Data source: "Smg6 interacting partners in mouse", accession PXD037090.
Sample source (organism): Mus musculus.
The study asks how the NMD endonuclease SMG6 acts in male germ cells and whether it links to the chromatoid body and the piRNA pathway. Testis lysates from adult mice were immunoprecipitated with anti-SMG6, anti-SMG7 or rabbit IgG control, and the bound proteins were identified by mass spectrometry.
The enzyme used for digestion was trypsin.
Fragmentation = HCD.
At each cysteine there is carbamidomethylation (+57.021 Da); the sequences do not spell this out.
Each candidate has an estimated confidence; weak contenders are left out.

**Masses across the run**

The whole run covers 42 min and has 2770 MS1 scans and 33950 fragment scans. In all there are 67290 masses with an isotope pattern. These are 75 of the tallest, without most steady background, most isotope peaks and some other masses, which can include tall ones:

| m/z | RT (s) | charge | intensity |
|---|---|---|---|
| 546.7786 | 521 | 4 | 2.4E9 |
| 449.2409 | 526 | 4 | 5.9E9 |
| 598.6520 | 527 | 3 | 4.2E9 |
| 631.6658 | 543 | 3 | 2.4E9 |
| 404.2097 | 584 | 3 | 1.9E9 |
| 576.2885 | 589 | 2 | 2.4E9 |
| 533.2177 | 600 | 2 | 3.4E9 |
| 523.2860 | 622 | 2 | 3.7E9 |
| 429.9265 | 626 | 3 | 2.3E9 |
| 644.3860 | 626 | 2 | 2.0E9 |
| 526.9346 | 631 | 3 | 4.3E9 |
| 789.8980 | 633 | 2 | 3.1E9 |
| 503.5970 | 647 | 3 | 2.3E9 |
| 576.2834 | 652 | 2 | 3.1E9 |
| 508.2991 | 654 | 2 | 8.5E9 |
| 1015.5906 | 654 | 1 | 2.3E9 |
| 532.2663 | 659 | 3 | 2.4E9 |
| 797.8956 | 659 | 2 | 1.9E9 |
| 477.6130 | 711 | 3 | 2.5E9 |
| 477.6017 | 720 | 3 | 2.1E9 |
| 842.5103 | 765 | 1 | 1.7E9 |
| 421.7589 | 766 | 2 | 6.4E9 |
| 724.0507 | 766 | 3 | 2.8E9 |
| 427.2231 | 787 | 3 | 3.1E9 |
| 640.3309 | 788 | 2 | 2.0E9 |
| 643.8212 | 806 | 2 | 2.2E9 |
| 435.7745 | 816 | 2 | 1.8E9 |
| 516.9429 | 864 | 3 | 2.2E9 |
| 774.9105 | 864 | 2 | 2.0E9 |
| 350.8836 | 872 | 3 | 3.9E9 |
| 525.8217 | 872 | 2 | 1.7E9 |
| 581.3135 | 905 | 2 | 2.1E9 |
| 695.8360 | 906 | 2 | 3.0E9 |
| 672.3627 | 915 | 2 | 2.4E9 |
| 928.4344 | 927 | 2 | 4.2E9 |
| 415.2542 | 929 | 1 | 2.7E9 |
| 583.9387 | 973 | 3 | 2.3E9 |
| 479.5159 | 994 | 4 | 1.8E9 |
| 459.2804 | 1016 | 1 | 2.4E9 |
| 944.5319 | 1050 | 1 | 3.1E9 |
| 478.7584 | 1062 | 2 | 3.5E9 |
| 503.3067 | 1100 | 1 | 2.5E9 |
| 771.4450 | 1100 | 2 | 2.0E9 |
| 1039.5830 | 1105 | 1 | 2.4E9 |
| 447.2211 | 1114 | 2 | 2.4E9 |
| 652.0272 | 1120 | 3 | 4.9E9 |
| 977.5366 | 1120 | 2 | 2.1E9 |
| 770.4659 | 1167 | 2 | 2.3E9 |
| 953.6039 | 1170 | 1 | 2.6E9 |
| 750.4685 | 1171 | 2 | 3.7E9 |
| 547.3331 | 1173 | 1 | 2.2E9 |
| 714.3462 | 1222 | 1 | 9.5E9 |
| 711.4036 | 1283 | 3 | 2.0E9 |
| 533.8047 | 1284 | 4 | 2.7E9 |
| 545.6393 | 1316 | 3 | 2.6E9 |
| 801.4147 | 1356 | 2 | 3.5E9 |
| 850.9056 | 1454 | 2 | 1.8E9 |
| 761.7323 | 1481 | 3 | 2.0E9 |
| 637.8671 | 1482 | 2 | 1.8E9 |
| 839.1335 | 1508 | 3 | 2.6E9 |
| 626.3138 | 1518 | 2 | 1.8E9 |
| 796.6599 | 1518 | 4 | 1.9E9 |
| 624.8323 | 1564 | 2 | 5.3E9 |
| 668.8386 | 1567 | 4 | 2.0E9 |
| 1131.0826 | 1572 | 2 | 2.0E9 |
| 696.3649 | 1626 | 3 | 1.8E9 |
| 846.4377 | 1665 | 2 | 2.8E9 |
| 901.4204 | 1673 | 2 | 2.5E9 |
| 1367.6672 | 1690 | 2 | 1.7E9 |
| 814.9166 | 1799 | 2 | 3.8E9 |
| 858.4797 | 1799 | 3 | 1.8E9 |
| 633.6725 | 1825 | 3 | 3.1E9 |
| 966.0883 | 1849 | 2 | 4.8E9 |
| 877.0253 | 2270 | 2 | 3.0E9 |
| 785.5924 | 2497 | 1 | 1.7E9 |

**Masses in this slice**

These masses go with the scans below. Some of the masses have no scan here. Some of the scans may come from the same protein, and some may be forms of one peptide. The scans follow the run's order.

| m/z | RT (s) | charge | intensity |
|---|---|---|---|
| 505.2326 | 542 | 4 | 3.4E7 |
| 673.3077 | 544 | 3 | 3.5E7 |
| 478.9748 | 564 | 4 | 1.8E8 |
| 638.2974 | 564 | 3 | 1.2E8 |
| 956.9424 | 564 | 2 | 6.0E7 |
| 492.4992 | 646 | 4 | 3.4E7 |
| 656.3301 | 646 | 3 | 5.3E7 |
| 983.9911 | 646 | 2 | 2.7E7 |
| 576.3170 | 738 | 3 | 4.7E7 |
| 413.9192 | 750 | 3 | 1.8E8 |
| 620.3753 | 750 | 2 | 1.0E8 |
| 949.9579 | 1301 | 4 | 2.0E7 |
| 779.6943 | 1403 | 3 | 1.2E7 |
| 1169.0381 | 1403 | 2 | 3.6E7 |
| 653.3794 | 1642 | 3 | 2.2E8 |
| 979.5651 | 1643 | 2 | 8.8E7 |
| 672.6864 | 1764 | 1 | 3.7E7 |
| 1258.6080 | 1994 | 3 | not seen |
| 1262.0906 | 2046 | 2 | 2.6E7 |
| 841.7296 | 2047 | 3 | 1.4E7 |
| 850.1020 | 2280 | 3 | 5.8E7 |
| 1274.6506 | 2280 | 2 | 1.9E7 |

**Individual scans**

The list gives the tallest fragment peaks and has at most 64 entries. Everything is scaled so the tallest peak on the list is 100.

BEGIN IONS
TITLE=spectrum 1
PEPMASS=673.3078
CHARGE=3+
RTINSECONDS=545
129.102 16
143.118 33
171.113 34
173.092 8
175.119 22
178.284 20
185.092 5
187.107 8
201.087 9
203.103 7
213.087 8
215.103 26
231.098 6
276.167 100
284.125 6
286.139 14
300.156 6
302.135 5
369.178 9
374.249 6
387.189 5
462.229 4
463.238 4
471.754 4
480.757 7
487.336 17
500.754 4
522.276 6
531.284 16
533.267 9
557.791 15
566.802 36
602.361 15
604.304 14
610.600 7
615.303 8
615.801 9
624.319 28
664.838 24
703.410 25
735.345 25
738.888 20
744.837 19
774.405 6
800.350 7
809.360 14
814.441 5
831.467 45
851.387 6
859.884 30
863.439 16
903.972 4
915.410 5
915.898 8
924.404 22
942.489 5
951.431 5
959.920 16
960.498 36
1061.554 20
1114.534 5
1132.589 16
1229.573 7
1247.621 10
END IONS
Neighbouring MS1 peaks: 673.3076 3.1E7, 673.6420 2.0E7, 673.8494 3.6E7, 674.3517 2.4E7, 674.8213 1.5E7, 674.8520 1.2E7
Suggested sequence: VAETECVDNHKMAAADTR - 0.99
Marked peaks: 143.12 a2; 171.11 b2; 173.09 internal-AE-CO; 175.12 y1; 201.09 internal-AE; 203.10 internal-ET-CO; 213.09 internal-ET-H2O; 231.10 internal-ET; 276.17 y2; 284.13 internal-AET-H2O; 300.16 b3; 302.14 internal-AET; 462.23 y4; 500.75 y9++; 533.27 y5; 604.30 y6; 735.35 y7; 744.84 y13++; 800.35 y14-H2O++; 809.36 y14++; 859.88 y15++; 863.44 y8; 915.90 y16-NH3++; 924.40 y16++; 959.92 y17++; 1114.53 y10; 1229.57 y11
Probably co-isolated: VDATEQTDLAKR, 2+, precursor 673.85. Ions: 215.10 b2; 286.14 b3; 374.25 y3; 387.19 b4; 487.34 y4; 602.36 y5; 703.41 y6; 831.47 y7; 1061.55 y9; 1132.59 y10; 1247.62 y11

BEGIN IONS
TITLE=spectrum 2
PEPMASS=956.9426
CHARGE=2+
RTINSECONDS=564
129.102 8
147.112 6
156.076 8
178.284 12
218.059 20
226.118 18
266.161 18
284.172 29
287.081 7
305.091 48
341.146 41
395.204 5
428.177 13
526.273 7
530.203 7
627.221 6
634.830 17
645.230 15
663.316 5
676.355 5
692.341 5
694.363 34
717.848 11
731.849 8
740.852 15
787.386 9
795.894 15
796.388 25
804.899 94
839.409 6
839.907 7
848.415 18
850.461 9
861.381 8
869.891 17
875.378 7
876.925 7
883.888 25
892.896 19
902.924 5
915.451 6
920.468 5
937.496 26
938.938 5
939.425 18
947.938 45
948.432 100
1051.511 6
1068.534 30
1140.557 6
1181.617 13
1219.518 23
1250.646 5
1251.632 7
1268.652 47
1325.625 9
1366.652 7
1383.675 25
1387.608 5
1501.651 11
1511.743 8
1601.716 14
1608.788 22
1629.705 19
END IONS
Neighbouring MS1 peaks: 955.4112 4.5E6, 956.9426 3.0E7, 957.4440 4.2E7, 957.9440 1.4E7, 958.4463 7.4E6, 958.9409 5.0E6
Suggested sequence: CGSPQDSLMSRPANQHK - 0.99
Marked peaks: 129.10 y1-H2O; 147.11 y1; 218.06 b2; 226.12 internal-PQ; 266.16 y2-H2O; 284.17 y2; 287.08 b3-H2O; 305.09 b3; 341.15 internal-PQD; 395.20 y3-NH3; 428.18 internal-SPQD; 526.27 y4; 530.20 b5; 627.22 b6-H2O; 634.83 y11++; 645.23 b6; 692.34 y12++; 694.36 y6; 795.89 y14-H2O++; 796.39 y14-NH3++; 804.90 y14++; 839.41 y15-H2O++; 839.91 y15-NH3++; 848.42 y15++; 850.46 y7; 875.38 b16-NH3++; 876.93 y16++; 883.89 b16++; 920.47 y8-NH3; 937.50 y8; 947.94 precursor-H2O++; 948.43 precursor-NH3++; 1051.51 y9-NH3; 1068.53 y9; 1181.62 y10; 1219.52 b11; 1250.65 y11-H2O; 1251.63 y11-NH3; 1268.65 y11; 1366.65 y12-NH3; 1383.68 y12; 1387.61 b13; 1501.65 b14; 1511.74 y13; 1601.72 a15; 1608.79 y14; 1629.71 b15

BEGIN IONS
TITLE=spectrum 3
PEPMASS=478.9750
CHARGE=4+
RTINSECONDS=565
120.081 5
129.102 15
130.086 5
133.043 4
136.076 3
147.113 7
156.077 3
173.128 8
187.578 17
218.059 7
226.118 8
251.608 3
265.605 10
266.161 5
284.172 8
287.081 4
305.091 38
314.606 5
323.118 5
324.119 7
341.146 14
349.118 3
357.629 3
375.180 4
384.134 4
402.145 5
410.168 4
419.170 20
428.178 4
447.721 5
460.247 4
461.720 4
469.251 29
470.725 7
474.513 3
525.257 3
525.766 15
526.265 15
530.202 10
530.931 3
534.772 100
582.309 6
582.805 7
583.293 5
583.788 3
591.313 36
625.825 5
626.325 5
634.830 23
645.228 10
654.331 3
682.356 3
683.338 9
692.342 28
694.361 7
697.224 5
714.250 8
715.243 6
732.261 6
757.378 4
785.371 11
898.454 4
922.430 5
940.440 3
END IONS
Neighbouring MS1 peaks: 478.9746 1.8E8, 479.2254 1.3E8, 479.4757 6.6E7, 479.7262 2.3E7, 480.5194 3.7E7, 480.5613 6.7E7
Same neutral mass as scan 2, in a different charge state and at about the same time. Recurring here: that scan's b3, b5, b6, y1, y2, y6, y11++ and y12++.
Suggested sequence: CGSPQDSLMSRPANQHK - 0.99
Marked peaks: 129.10 y1-H2O; 130.09 y1-NH3; 133.04 a1; 147.11 y1; 218.06 b2; 226.12 internal-PQ; 266.16 y2-H2O; 284.17 y2; 287.08 b3-H2O; 305.09 b3; 341.15 internal-PQD; 375.18 internal-MSR; 384.13 b4-H2O; 402.15 b4; 428.18 internal-SPQD; 460.25 y8-H2O++; 469.25 y8++; 525.77 y9-H2O++; 526.27 y9-H2O++ isotope; 530.20 b5; 534.77 y9++; 582.31 y10-H2O++; 582.81 y10-NH3++; 591.31 y10++; 625.83 y11-H2O++; 626.33 y11-H2O++ isotope; 634.83 y11++; 645.23 b6; 683.34 y12-H2O++; 692.34 y12++; 694.36 y6; 714.25 b7-H2O; 732.26 b7

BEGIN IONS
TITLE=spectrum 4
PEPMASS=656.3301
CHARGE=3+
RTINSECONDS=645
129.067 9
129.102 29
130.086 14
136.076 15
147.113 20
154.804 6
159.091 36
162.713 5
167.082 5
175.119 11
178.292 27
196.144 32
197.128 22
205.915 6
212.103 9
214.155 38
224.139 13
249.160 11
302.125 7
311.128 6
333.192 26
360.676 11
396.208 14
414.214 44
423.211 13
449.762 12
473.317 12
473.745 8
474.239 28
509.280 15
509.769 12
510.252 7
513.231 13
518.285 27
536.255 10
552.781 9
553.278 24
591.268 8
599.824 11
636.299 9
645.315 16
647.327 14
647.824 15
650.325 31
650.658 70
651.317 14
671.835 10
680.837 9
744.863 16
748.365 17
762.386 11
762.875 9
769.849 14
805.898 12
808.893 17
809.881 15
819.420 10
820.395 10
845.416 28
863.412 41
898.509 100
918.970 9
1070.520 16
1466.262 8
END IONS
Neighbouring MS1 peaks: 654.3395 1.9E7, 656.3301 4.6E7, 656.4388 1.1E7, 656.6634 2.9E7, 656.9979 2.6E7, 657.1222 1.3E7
Suggested sequence: QIDSHRVQASPSAEQWK - 0.90
Marked peaks: 129.10 y1-H2O; 130.09 y1-NH3; 147.11 y1; 159.09 immonium W; 214.16 a2; 224.14 b2-H2O; 333.19 y2; 360.68 b6-NH3++; 423.21 y7++; 473.75 b8-H2O++; 474.24 b8-NH3++; 513.23 internal-PSAEQ; 552.78 b10-H2O++; 553.28 b10-NH3++; 645.32 b12-NH3++; 650.33 precursor-H2O+++; 650.66 precursor-NH3+++; 680.84 b13-NH3++; 744.86 b14-H2O++; 748.37 y6; 762.39 y13++; 805.90 y14++; 808.89 b15-H2O++; 819.42 b7-NH3; 845.42 y7; 863.41 y15++

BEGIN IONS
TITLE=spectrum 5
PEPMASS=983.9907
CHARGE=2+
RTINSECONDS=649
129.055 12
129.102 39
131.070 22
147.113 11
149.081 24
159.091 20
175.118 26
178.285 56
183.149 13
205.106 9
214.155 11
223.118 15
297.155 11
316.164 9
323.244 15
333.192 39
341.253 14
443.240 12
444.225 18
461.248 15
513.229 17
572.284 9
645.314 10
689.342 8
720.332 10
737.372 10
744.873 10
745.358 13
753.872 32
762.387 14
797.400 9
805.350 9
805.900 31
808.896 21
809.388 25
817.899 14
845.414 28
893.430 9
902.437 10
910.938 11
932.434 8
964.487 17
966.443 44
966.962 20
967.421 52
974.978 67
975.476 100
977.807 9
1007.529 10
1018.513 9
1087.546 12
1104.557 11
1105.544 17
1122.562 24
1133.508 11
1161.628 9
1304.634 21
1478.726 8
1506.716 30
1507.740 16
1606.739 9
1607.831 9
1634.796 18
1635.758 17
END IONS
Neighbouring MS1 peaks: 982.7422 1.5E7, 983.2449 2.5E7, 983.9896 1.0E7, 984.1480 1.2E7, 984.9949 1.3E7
The same neutral mass as scan 4, at another charge and at about the same time. The peaks in common include scan 4's y1, y2, y7, y13++ and y14++.
Suggested sequence: QIDSHRVQASPSAEQWK - 0.99
Marked peaks: 129.10 y1-H2O; 147.11 y1; 159.09 immonium W; 214.16 a2; 316.16 y2-NH3; 333.19 y2; 443.24 y3-H2O; 444.23 y3-NH3; 461.25 y3; 513.23 internal-PSAEQ; 572.28 y4-H2O; 645.31 b12-NH3++; 689.34 b13++; 720.33 b6-NH3; 737.37 b6; 744.87 b14-H2O++; 745.36 b14-NH3++; 753.87 b14++; 762.39 y13++; 797.40 y14-NH3++; 805.90 y14++; 808.90 b15-H2O++; 809.39 b15-NH3++; 817.90 b15++; 845.41 y7; 902.44 b16-NH3++; 910.94 b16++; 932.43 y8; 964.49 b8; 974.98 precursor-H2O++; 975.48 precursor-NH3++; 1018.51 b9-NH3; 1104.56 b10-H2O; 1105.54 b10-NH3; 1122.56 b10; 1478.73 a14; 1506.72 b14; 1634.80 b15

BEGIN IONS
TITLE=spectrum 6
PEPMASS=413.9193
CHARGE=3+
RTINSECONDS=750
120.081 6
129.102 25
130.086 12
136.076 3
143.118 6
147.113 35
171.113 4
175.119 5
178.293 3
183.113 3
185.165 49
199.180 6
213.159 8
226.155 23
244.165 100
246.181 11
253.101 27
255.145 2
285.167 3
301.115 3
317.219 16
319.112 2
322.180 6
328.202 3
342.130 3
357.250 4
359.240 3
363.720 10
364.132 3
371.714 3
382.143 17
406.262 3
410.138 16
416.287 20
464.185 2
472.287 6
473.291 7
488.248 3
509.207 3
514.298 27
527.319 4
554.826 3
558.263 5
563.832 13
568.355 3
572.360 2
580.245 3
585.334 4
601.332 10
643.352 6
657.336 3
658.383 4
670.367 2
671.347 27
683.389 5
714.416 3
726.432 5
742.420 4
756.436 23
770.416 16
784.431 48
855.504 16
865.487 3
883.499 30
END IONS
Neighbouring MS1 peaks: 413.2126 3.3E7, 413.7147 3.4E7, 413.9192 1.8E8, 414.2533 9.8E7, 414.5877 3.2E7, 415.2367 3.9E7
Suggested sequence: IVTDRNALIPK - 0.99
Marked peaks: 129.10 y1-H2O; 130.09 y1-NH3; 147.11 y1; 185.17 a2; 213.16 b2; 226.16 y2-H2O; 244.17 y2; 357.25 y3; 406.26 y7++; 514.30 y9++; 554.83 y10-H2O++; 563.83 y10++; 585.33 b5; 742.42 a7; 770.42 b7; 855.50 a8; 865.49 b8-H2O; 883.50 b8

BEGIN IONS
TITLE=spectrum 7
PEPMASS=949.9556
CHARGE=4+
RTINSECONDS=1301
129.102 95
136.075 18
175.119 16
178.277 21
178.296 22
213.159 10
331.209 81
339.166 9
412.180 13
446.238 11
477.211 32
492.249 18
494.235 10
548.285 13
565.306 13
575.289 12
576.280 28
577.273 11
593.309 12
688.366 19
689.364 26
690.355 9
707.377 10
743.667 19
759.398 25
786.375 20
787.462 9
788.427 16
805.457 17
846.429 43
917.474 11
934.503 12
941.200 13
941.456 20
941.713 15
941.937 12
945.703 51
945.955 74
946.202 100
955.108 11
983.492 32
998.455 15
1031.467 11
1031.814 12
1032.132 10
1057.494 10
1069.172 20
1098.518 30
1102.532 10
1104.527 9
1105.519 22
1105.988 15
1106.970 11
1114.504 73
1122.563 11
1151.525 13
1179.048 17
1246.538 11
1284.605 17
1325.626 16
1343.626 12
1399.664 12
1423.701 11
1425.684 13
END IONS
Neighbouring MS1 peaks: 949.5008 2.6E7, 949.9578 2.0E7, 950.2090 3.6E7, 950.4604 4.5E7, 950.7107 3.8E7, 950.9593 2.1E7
Suggested sequence: QLDHVLVEMGYGVKPGEQSSTEQSVDHSALEDVGR - 0.99
Marked peaks: 136.08 immonium Y; 175.12 y1; 213.16 internal-VL; 331.21 y3; 339.17 b3-H2O; 412.18 internal-PGEQ; 446.24 y4; 477.21 b4-NH3; 492.25 y9++; 494.24 b4; 565.31 a5; 575.29 y5; 576.28 b5-NH3; 577.27 y16+++; 593.31 b5; 688.37 y6; 689.36 b6-NH3; 759.40 y7; 788.43 b7-NH3; 805.46 b7; 846.43 y8; 917.47 b8-NH3; 934.50 b8; 945.70 precursor-NH3++++; 945.96 precursor-NH3++++ isotope; 946.20 precursor-NH3++++ 2nd isotope; 955.11 y27+++; 983.49 y9; 1098.52 y10; 1105.52 b10-NH3; 1105.99 y21-NH3++; 1114.50 y21++; 1122.56 b10; 1284.61 y12; 1325.63 b12-NH3; 1423.70 b13-H2O

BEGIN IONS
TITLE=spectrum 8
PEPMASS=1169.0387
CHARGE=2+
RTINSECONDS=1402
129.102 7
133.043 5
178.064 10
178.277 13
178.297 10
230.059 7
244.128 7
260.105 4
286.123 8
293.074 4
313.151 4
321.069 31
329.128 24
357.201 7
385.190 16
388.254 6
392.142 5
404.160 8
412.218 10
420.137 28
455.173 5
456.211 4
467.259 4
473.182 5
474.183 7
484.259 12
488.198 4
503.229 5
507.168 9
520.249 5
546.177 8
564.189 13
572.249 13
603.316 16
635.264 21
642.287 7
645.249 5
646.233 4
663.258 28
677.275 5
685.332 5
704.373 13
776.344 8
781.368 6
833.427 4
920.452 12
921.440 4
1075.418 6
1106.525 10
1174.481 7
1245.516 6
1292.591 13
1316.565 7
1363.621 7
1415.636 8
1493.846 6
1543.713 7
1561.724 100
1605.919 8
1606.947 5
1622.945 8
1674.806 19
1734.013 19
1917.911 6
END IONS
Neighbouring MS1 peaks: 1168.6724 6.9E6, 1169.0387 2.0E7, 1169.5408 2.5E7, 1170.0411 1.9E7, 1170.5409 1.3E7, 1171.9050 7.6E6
Suggested sequence: CCVSGVIPTAGEWSEGCVAAVK - 0.99
Marked peaks: 129.10 y1-H2O; 133.04 a1; 244.13 internal-VSG; 260.11 internal-CV; 293.07 a2; 321.07 b2; 388.25 y4; 392.14 a3; 404.16 internal-CVSG; 420.14 b3; 456.21 internal-PTAGE; 507.17 b4; 546.18 b5-H2O; 564.19 b5; 635.26 a6; 642.29 internal-PTAGEW; 645.25 b6-H2O; 663.26 b6; 704.37 y7; 776.34 b7; 781.37 y15++; 833.43 y8; 920.45 y9; 1106.53 y10; 1292.59 y12; 1363.62 y13; 1543.71 y15-H2O; 1561.72 y15; 1674.81 y16; 1917.91 y19

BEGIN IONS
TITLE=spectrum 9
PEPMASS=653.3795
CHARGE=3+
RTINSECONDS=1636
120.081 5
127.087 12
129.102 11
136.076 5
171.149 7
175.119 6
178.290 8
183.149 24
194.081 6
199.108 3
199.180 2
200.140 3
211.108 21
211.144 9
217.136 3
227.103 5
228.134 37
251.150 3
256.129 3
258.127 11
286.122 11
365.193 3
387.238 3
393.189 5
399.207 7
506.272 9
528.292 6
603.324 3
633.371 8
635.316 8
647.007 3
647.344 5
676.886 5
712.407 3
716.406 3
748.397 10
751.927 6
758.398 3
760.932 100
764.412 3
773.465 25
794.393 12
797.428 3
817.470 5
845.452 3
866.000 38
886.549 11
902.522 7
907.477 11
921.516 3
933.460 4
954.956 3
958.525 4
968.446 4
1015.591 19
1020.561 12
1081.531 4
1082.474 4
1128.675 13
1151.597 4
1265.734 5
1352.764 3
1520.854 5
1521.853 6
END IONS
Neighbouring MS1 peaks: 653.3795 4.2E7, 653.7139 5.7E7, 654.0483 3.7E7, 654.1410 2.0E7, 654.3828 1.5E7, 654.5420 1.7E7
Suggested sequence: VQPIPASHLELPFQIIR - 0.99
Marked peaks: 120.08 immonium F; 175.12 y1; 183.15 internal-PI-CO; 200.14 a2; 211.11 b2-NH3; 211.14 internal-PI; 228.13 b2; 251.15 internal-HL; 256.13 internal-PAS; 387.24 y6++; 393.19 internal-PASH; 506.27 internal-PASHL; 603.32 internal-PIPASH; 633.37 y10++; 635.32 internal-PASHLE; 676.89 y11++; 712.41 y12++; 751.93 y13-H2O++; 760.93 y13++; 773.47 y6; 817.47 y14++; 866.00 y15++; 886.55 y7; 921.52 y16-NH3++; 1015.59 y8; 1128.68 y9; 1265.73 y10; 1352.76 y11; 1520.85 y13; 1521.85 y13 isotope

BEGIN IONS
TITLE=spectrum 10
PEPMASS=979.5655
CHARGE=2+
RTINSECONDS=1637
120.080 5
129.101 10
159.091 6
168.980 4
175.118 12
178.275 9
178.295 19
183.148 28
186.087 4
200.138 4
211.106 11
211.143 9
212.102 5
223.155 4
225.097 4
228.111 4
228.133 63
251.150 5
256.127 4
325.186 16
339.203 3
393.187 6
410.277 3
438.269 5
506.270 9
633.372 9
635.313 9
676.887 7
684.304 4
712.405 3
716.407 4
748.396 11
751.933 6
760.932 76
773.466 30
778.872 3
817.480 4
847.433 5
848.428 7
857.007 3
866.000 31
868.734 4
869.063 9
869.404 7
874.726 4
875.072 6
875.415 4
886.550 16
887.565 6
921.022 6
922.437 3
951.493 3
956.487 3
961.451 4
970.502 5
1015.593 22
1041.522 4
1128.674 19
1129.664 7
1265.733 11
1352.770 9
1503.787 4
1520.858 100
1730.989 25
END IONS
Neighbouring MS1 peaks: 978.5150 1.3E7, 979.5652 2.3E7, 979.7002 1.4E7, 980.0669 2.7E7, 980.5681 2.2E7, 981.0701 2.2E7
Same neutral mass as scan 9, at another charge and at about the same time. Recurring here: scan 9's y10++, y11, y11++, y12++, y13, y13++, y14++ and y15++.
Suggested sequence: VQPIPASHLELPFQIIR - 0.99
Marked peaks: 120.08 immonium F; 175.12 y1; 183.15 internal-PI-CO; 200.14 a2; 211.11 b2-NH3; 211.14 internal-PI; 223.16 internal-HL-CO; 225.10 internal-SH; 228.13 b2; 251.15 internal-HL; 256.13 internal-PAS; 325.19 b3; 339.20 internal-QPI; 393.19 internal-PASH; 410.28 a4; 438.27 b4; 506.27 internal-PASHL; 633.37 y10++; 635.31 internal-PASHLE; 676.89 y11++; 712.41 y12++; 751.93 y13-H2O++; 760.93 y13++; 773.47 y6; 817.48 y14++; 866.00 y15++; 886.55 y7; 921.02 y16-H2O++; 1015.59 y8; 1128.67 y9; 1265.73 y10; 1352.77 y11; 1520.86 y13; 1730.99 y15

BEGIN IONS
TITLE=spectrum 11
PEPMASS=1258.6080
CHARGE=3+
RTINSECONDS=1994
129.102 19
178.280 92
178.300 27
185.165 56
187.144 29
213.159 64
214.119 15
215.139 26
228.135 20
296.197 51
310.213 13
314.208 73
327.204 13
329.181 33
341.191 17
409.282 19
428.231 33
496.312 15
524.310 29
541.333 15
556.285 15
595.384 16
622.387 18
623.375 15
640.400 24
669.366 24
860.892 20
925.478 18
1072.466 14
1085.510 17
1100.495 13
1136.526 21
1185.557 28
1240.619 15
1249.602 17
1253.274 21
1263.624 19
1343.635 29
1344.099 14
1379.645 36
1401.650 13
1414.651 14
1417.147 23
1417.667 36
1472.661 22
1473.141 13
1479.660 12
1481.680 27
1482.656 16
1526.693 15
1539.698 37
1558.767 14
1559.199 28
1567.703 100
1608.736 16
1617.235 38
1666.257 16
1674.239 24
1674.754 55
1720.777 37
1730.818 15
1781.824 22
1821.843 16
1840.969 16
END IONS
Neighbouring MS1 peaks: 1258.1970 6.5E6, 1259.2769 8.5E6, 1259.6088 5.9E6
Suggested sequence: VLTLNVGDEFCGVVAHIQTPEDFFCQQLQSGHK - 0.99
Marked peaks: 129.10 y1-H2O; 185.17 a2; 187.14 internal-LT-CO; 213.16 b2; 214.12 internal-NV; 215.14 internal-LT; 228.14 internal-LN; 296.20 b3-H2O; 314.21 b3; 327.20 internal-LNV; 329.18 internal-TLN; 341.19 y3; 409.28 b4-H2O; 428.23 y4; 524.31 b5-NH3; 541.33 b5; 556.29 y5; 622.39 b6-H2O; 623.38 b6-NH3; 640.40 b6; 669.37 y6; 860.89 y14++; 925.48 y8; 1085.51 y9; 1100.50 y18++; 1185.56 y20++; 1263.62 y22++; 1343.64 y23++; 1379.65 y11; 1417.15 y24++; 1472.66 y25-H2O++; 1481.68 y25++; 1559.20 y27-NH3++; 1567.70 y27++; 1608.74 y28-NH3++; 1617.24 y28++; 1674.24 y29++; 1674.75 y29++ isotope; 1720.78 y14; 1730.82 y30++; 1821.84 y15

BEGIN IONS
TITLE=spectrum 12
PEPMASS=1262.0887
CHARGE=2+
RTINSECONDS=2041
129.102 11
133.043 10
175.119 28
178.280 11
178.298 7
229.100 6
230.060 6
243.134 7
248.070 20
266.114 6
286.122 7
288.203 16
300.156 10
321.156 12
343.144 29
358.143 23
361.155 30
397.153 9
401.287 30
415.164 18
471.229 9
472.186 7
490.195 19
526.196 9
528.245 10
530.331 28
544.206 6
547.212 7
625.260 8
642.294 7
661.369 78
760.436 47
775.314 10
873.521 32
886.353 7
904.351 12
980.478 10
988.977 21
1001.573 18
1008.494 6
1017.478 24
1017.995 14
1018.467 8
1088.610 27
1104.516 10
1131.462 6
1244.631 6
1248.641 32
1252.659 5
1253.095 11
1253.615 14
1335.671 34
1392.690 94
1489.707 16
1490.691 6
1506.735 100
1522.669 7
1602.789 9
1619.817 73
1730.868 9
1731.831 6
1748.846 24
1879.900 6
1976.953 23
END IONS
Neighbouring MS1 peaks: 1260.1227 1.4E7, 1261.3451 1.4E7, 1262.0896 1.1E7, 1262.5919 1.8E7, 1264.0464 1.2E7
Suggested sequence: CSLEGPMELNGSCSQLVMELLR - 0.99
Marked peaks: 133.04 a1; 175.12 y1; 229.10 internal-PM; 230.06 b2-H2O; 243.13 internal-LE; 248.07 b2; 286.12 internal-GPM; 288.20 y2; 300.16 internal-LEG; 343.14 b3-H2O; 358.14 internal-PME; 361.16 b3; 401.29 y3; 415.16 internal-EGPM; 471.23 internal-PMEL; 472.19 b4-H2O; 490.20 b4; 530.33 y4; 547.21 b5; 642.29 internal-PMELNG; 661.37 y5; 760.44 y6; 775.31 b7; 873.52 y7; 904.35 b8; 980.48 y17-NH3++; 988.98 y17++; 1001.57 y8; 1008.49 y18-H2O++; 1088.61 y9; 1248.64 y10; 1335.67 y11; 1392.69 y12; 1489.71 y13-NH3; 1506.74 y13; 1602.79 y14-NH3; 1619.82 y14; 1730.87 y15-H2O; 1731.83 y15-NH3; 1748.85 y15; 1879.90 y16; 1976.95 y17

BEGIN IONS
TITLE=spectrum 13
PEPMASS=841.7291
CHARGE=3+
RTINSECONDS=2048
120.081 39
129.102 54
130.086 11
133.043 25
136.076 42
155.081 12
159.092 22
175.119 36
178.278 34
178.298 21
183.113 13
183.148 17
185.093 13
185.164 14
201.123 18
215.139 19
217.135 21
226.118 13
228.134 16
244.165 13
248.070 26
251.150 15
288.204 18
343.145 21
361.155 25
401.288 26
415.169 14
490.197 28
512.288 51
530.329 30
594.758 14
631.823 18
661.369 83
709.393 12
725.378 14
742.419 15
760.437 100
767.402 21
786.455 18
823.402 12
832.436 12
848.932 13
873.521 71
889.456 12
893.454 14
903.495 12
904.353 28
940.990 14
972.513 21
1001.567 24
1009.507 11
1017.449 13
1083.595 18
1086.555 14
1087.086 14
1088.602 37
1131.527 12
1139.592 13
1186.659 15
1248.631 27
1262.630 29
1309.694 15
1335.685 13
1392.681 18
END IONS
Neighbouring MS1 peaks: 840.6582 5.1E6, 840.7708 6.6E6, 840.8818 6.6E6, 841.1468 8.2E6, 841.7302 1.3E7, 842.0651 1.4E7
The same neutral mass as scan 12, in a different charge state and at about the same time. Shared peaks include that scan's y5, y6, y7, y8, y9, y10, y11 and y12.
Suggested sequence: CSLEGPMELNGSCSQLVMELLR - 0.99
Marked peaks: 133.04 a1; 155.08 internal-GP; 175.12 y1; 183.11 internal-SL-H2O; 201.12 internal-SL; 228.13 internal-LN; 248.07 b2; 288.20 y2; 343.15 b3-H2O; 361.16 b3; 401.29 y3; 490.20 b4; 530.33 y4; 661.37 y5; 742.42 y6-H2O; 760.44 y6; 873.52 y7; 904.35 b8; 1001.57 y8; 1017.45 b9; 1088.60 y9; 1248.63 y10; 1335.69 y11; 1392.68 y12

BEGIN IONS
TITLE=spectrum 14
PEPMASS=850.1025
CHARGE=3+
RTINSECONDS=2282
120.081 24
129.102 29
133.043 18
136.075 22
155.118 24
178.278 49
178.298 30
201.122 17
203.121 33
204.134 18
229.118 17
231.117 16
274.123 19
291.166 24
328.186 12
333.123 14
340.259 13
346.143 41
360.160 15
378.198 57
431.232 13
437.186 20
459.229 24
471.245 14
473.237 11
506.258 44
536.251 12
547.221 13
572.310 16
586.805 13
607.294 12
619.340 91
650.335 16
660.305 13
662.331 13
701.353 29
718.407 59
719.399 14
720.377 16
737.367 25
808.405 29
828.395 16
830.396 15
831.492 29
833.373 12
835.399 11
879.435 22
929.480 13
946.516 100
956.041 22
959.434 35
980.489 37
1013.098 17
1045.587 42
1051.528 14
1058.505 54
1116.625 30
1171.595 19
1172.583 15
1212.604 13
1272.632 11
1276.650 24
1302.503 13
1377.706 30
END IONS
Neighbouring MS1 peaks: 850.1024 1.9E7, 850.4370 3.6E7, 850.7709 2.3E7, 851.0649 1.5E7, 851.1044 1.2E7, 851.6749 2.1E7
Suggested sequence: VMDILEEEVLTCAVDLVLQSSGK - 0.99
Marked peaks: 129.10 y1-H2O; 133.04 immonium C(cam); 201.12 internal-DI-CO; 203.12 a2; 204.13 y2; 229.12 internal-DI; 231.12 b2; 291.17 y3; 328.19 internal-VDL; 333.12 internal-TCA; 346.14 b3; 360.16 internal-MDI; 378.20 y4; 431.23 a4; 459.23 b4; 471.25 internal-DILE; 506.26 y5; 572.31 b5; 619.34 y6; 701.35 b6; 718.41 y7; 830.40 b7; 831.49 y8; 946.52 y9; 959.43 b8; 980.49 y18-NH3++; 1045.59 y10; 1058.51 b9; 1116.63 y11; 1171.60 b10; 1272.63 b11; 1276.65 y12; 1377.71 y13
Probably co-isolated: LCYVALDFEQEMATAASSSSLEK, 3+, precursor 850.73. Ions: 274.12 b2; 437.19 b3; 536.25 b4; 607.29 b5; 650.34 y6; 720.38 b6; 737.37 y7; 808.41 y8; 835.40 b7; 879.44 y9; 1051.53 y11

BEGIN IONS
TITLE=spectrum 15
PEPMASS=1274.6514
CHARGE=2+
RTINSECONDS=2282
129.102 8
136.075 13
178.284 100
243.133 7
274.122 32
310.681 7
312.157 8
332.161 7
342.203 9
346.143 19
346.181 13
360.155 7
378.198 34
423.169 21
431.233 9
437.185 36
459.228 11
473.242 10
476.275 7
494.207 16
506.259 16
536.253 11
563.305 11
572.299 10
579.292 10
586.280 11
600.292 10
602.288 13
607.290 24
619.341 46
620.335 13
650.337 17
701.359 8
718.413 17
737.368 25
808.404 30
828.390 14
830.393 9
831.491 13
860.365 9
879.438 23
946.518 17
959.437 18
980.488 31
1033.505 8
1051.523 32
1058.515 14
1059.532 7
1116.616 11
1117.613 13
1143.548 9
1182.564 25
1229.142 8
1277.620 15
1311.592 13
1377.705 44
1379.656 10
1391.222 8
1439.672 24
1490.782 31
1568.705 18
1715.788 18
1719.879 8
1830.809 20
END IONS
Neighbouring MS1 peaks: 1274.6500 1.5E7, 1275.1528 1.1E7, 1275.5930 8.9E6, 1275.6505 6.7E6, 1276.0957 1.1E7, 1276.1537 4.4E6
The same neutral mass as scan 14, in a different charge state and at about the same time. Recurring here: scan 14's y4, y5, y6, y7, y8, y9, y11 and y13.
Suggested sequence: VMDILEEEVLTCAVDLVLQSSGK - 0.99
Marked peaks: 129.10 y1-H2O; 342.20 internal-DIL; 346.14 b3; 378.20 y4; 431.23 a4; 459.23 b4; 473.24 internal-MDIL; 506.26 y5; 619.34 y6; 701.36 b6; 718.41 y7; 830.39 b7; 831.49 y8; 946.52 y9; 959.44 b8; 980.49 y18-NH3++; 1058.52 b9; 1116.62 y11; 1117.61 y11 isotope; 1377.71 y13; 1490.78 y14
Probably co-isolated: LCYVALDFEQEMATAASSSSLEK, 2+, precursor 1275.59. Ions: 274.12 b2; 437.19 b3; 536.25 b4; 563.31 y5; 607.29 b5; 650.34 y6; 737.37 y7; 808.40 y8; 879.44 y9; 1051.52 y11; 1182.56 y12; 1439.67 y14; 1568.71 y15; 1715.79 y16; 1830.81 y17

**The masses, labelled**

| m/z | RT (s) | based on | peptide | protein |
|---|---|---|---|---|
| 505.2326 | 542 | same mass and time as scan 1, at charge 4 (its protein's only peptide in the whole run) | VAETECVDNHKMAAADTR | Crybg3 (rests on one peptide) |
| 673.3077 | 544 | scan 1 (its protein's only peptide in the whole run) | VAETECVDNHKMAAADTR | Crybg3 (rests on one peptide) |
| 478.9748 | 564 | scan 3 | CGSPQDSLMSRPANQHK | Tdrd1 |
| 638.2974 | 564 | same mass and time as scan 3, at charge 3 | CGSPQDSLMSRPANQHK | Tdrd1 |
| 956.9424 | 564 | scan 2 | CGSPQDSLMSRPANQHK | Tdrd1 |
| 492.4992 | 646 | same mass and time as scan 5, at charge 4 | QIDSHRVQASPSAEQWK | Tdrd1 |
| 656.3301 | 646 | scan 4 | QIDSHRVQASPSAEQWK | Tdrd1 |
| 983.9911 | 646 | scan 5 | QIDSHRVQASPSAEQWK | Tdrd1 |
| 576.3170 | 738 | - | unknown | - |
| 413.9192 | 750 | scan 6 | IVTDRNALIPK | Tdrd1 |
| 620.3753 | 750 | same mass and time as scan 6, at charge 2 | IVTDRNALIPK | Tdrd1 |
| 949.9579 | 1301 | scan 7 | QLDHVLVEMGYGVKPGEQSSTEQSVDHSALEDVGR | Tdrd1 |
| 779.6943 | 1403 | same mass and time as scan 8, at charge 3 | CCVSGVIPTAGEWSEGCVAAVK | Tdrd1 |
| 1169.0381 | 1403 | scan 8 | CCVSGVIPTAGEWSEGCVAAVK | Tdrd1 |
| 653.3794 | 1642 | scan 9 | VQPIPASHLELPFQIIR | Tdrd1 |
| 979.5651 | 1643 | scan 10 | VQPIPASHLELPFQIIR | Tdrd1 |
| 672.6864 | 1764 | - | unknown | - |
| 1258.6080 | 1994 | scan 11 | VLTLNVGDEFCGVVAHIQTPEDFFCQQLQSGHK | Tdrd1 |
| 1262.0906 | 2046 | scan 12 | CSLEGPMELNGSCSQLVMELLR | Tdrd1 |
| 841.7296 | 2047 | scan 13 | CSLEGPMELNGSCSQLVMELLR | Tdrd1 |
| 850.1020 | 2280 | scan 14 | VMDILEEEVLTCAVDLVLQSSGK | Tdrd1 |
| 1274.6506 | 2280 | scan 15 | VMDILEEEVLTCAVDLVLQSSGK | Tdrd1 |

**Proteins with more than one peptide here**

- Scans 2, 3, 4, 5, 6, 7, 8, 9, 10, 11, 12, 13, 14 and 15: 9 peptides of Tudor domain-containing protein 1 (Tdrd1, Q99MV1). These scans cover residues 374-395, 407-464, 471-514, 891-924 and 1030-1068 of its 1172 residues.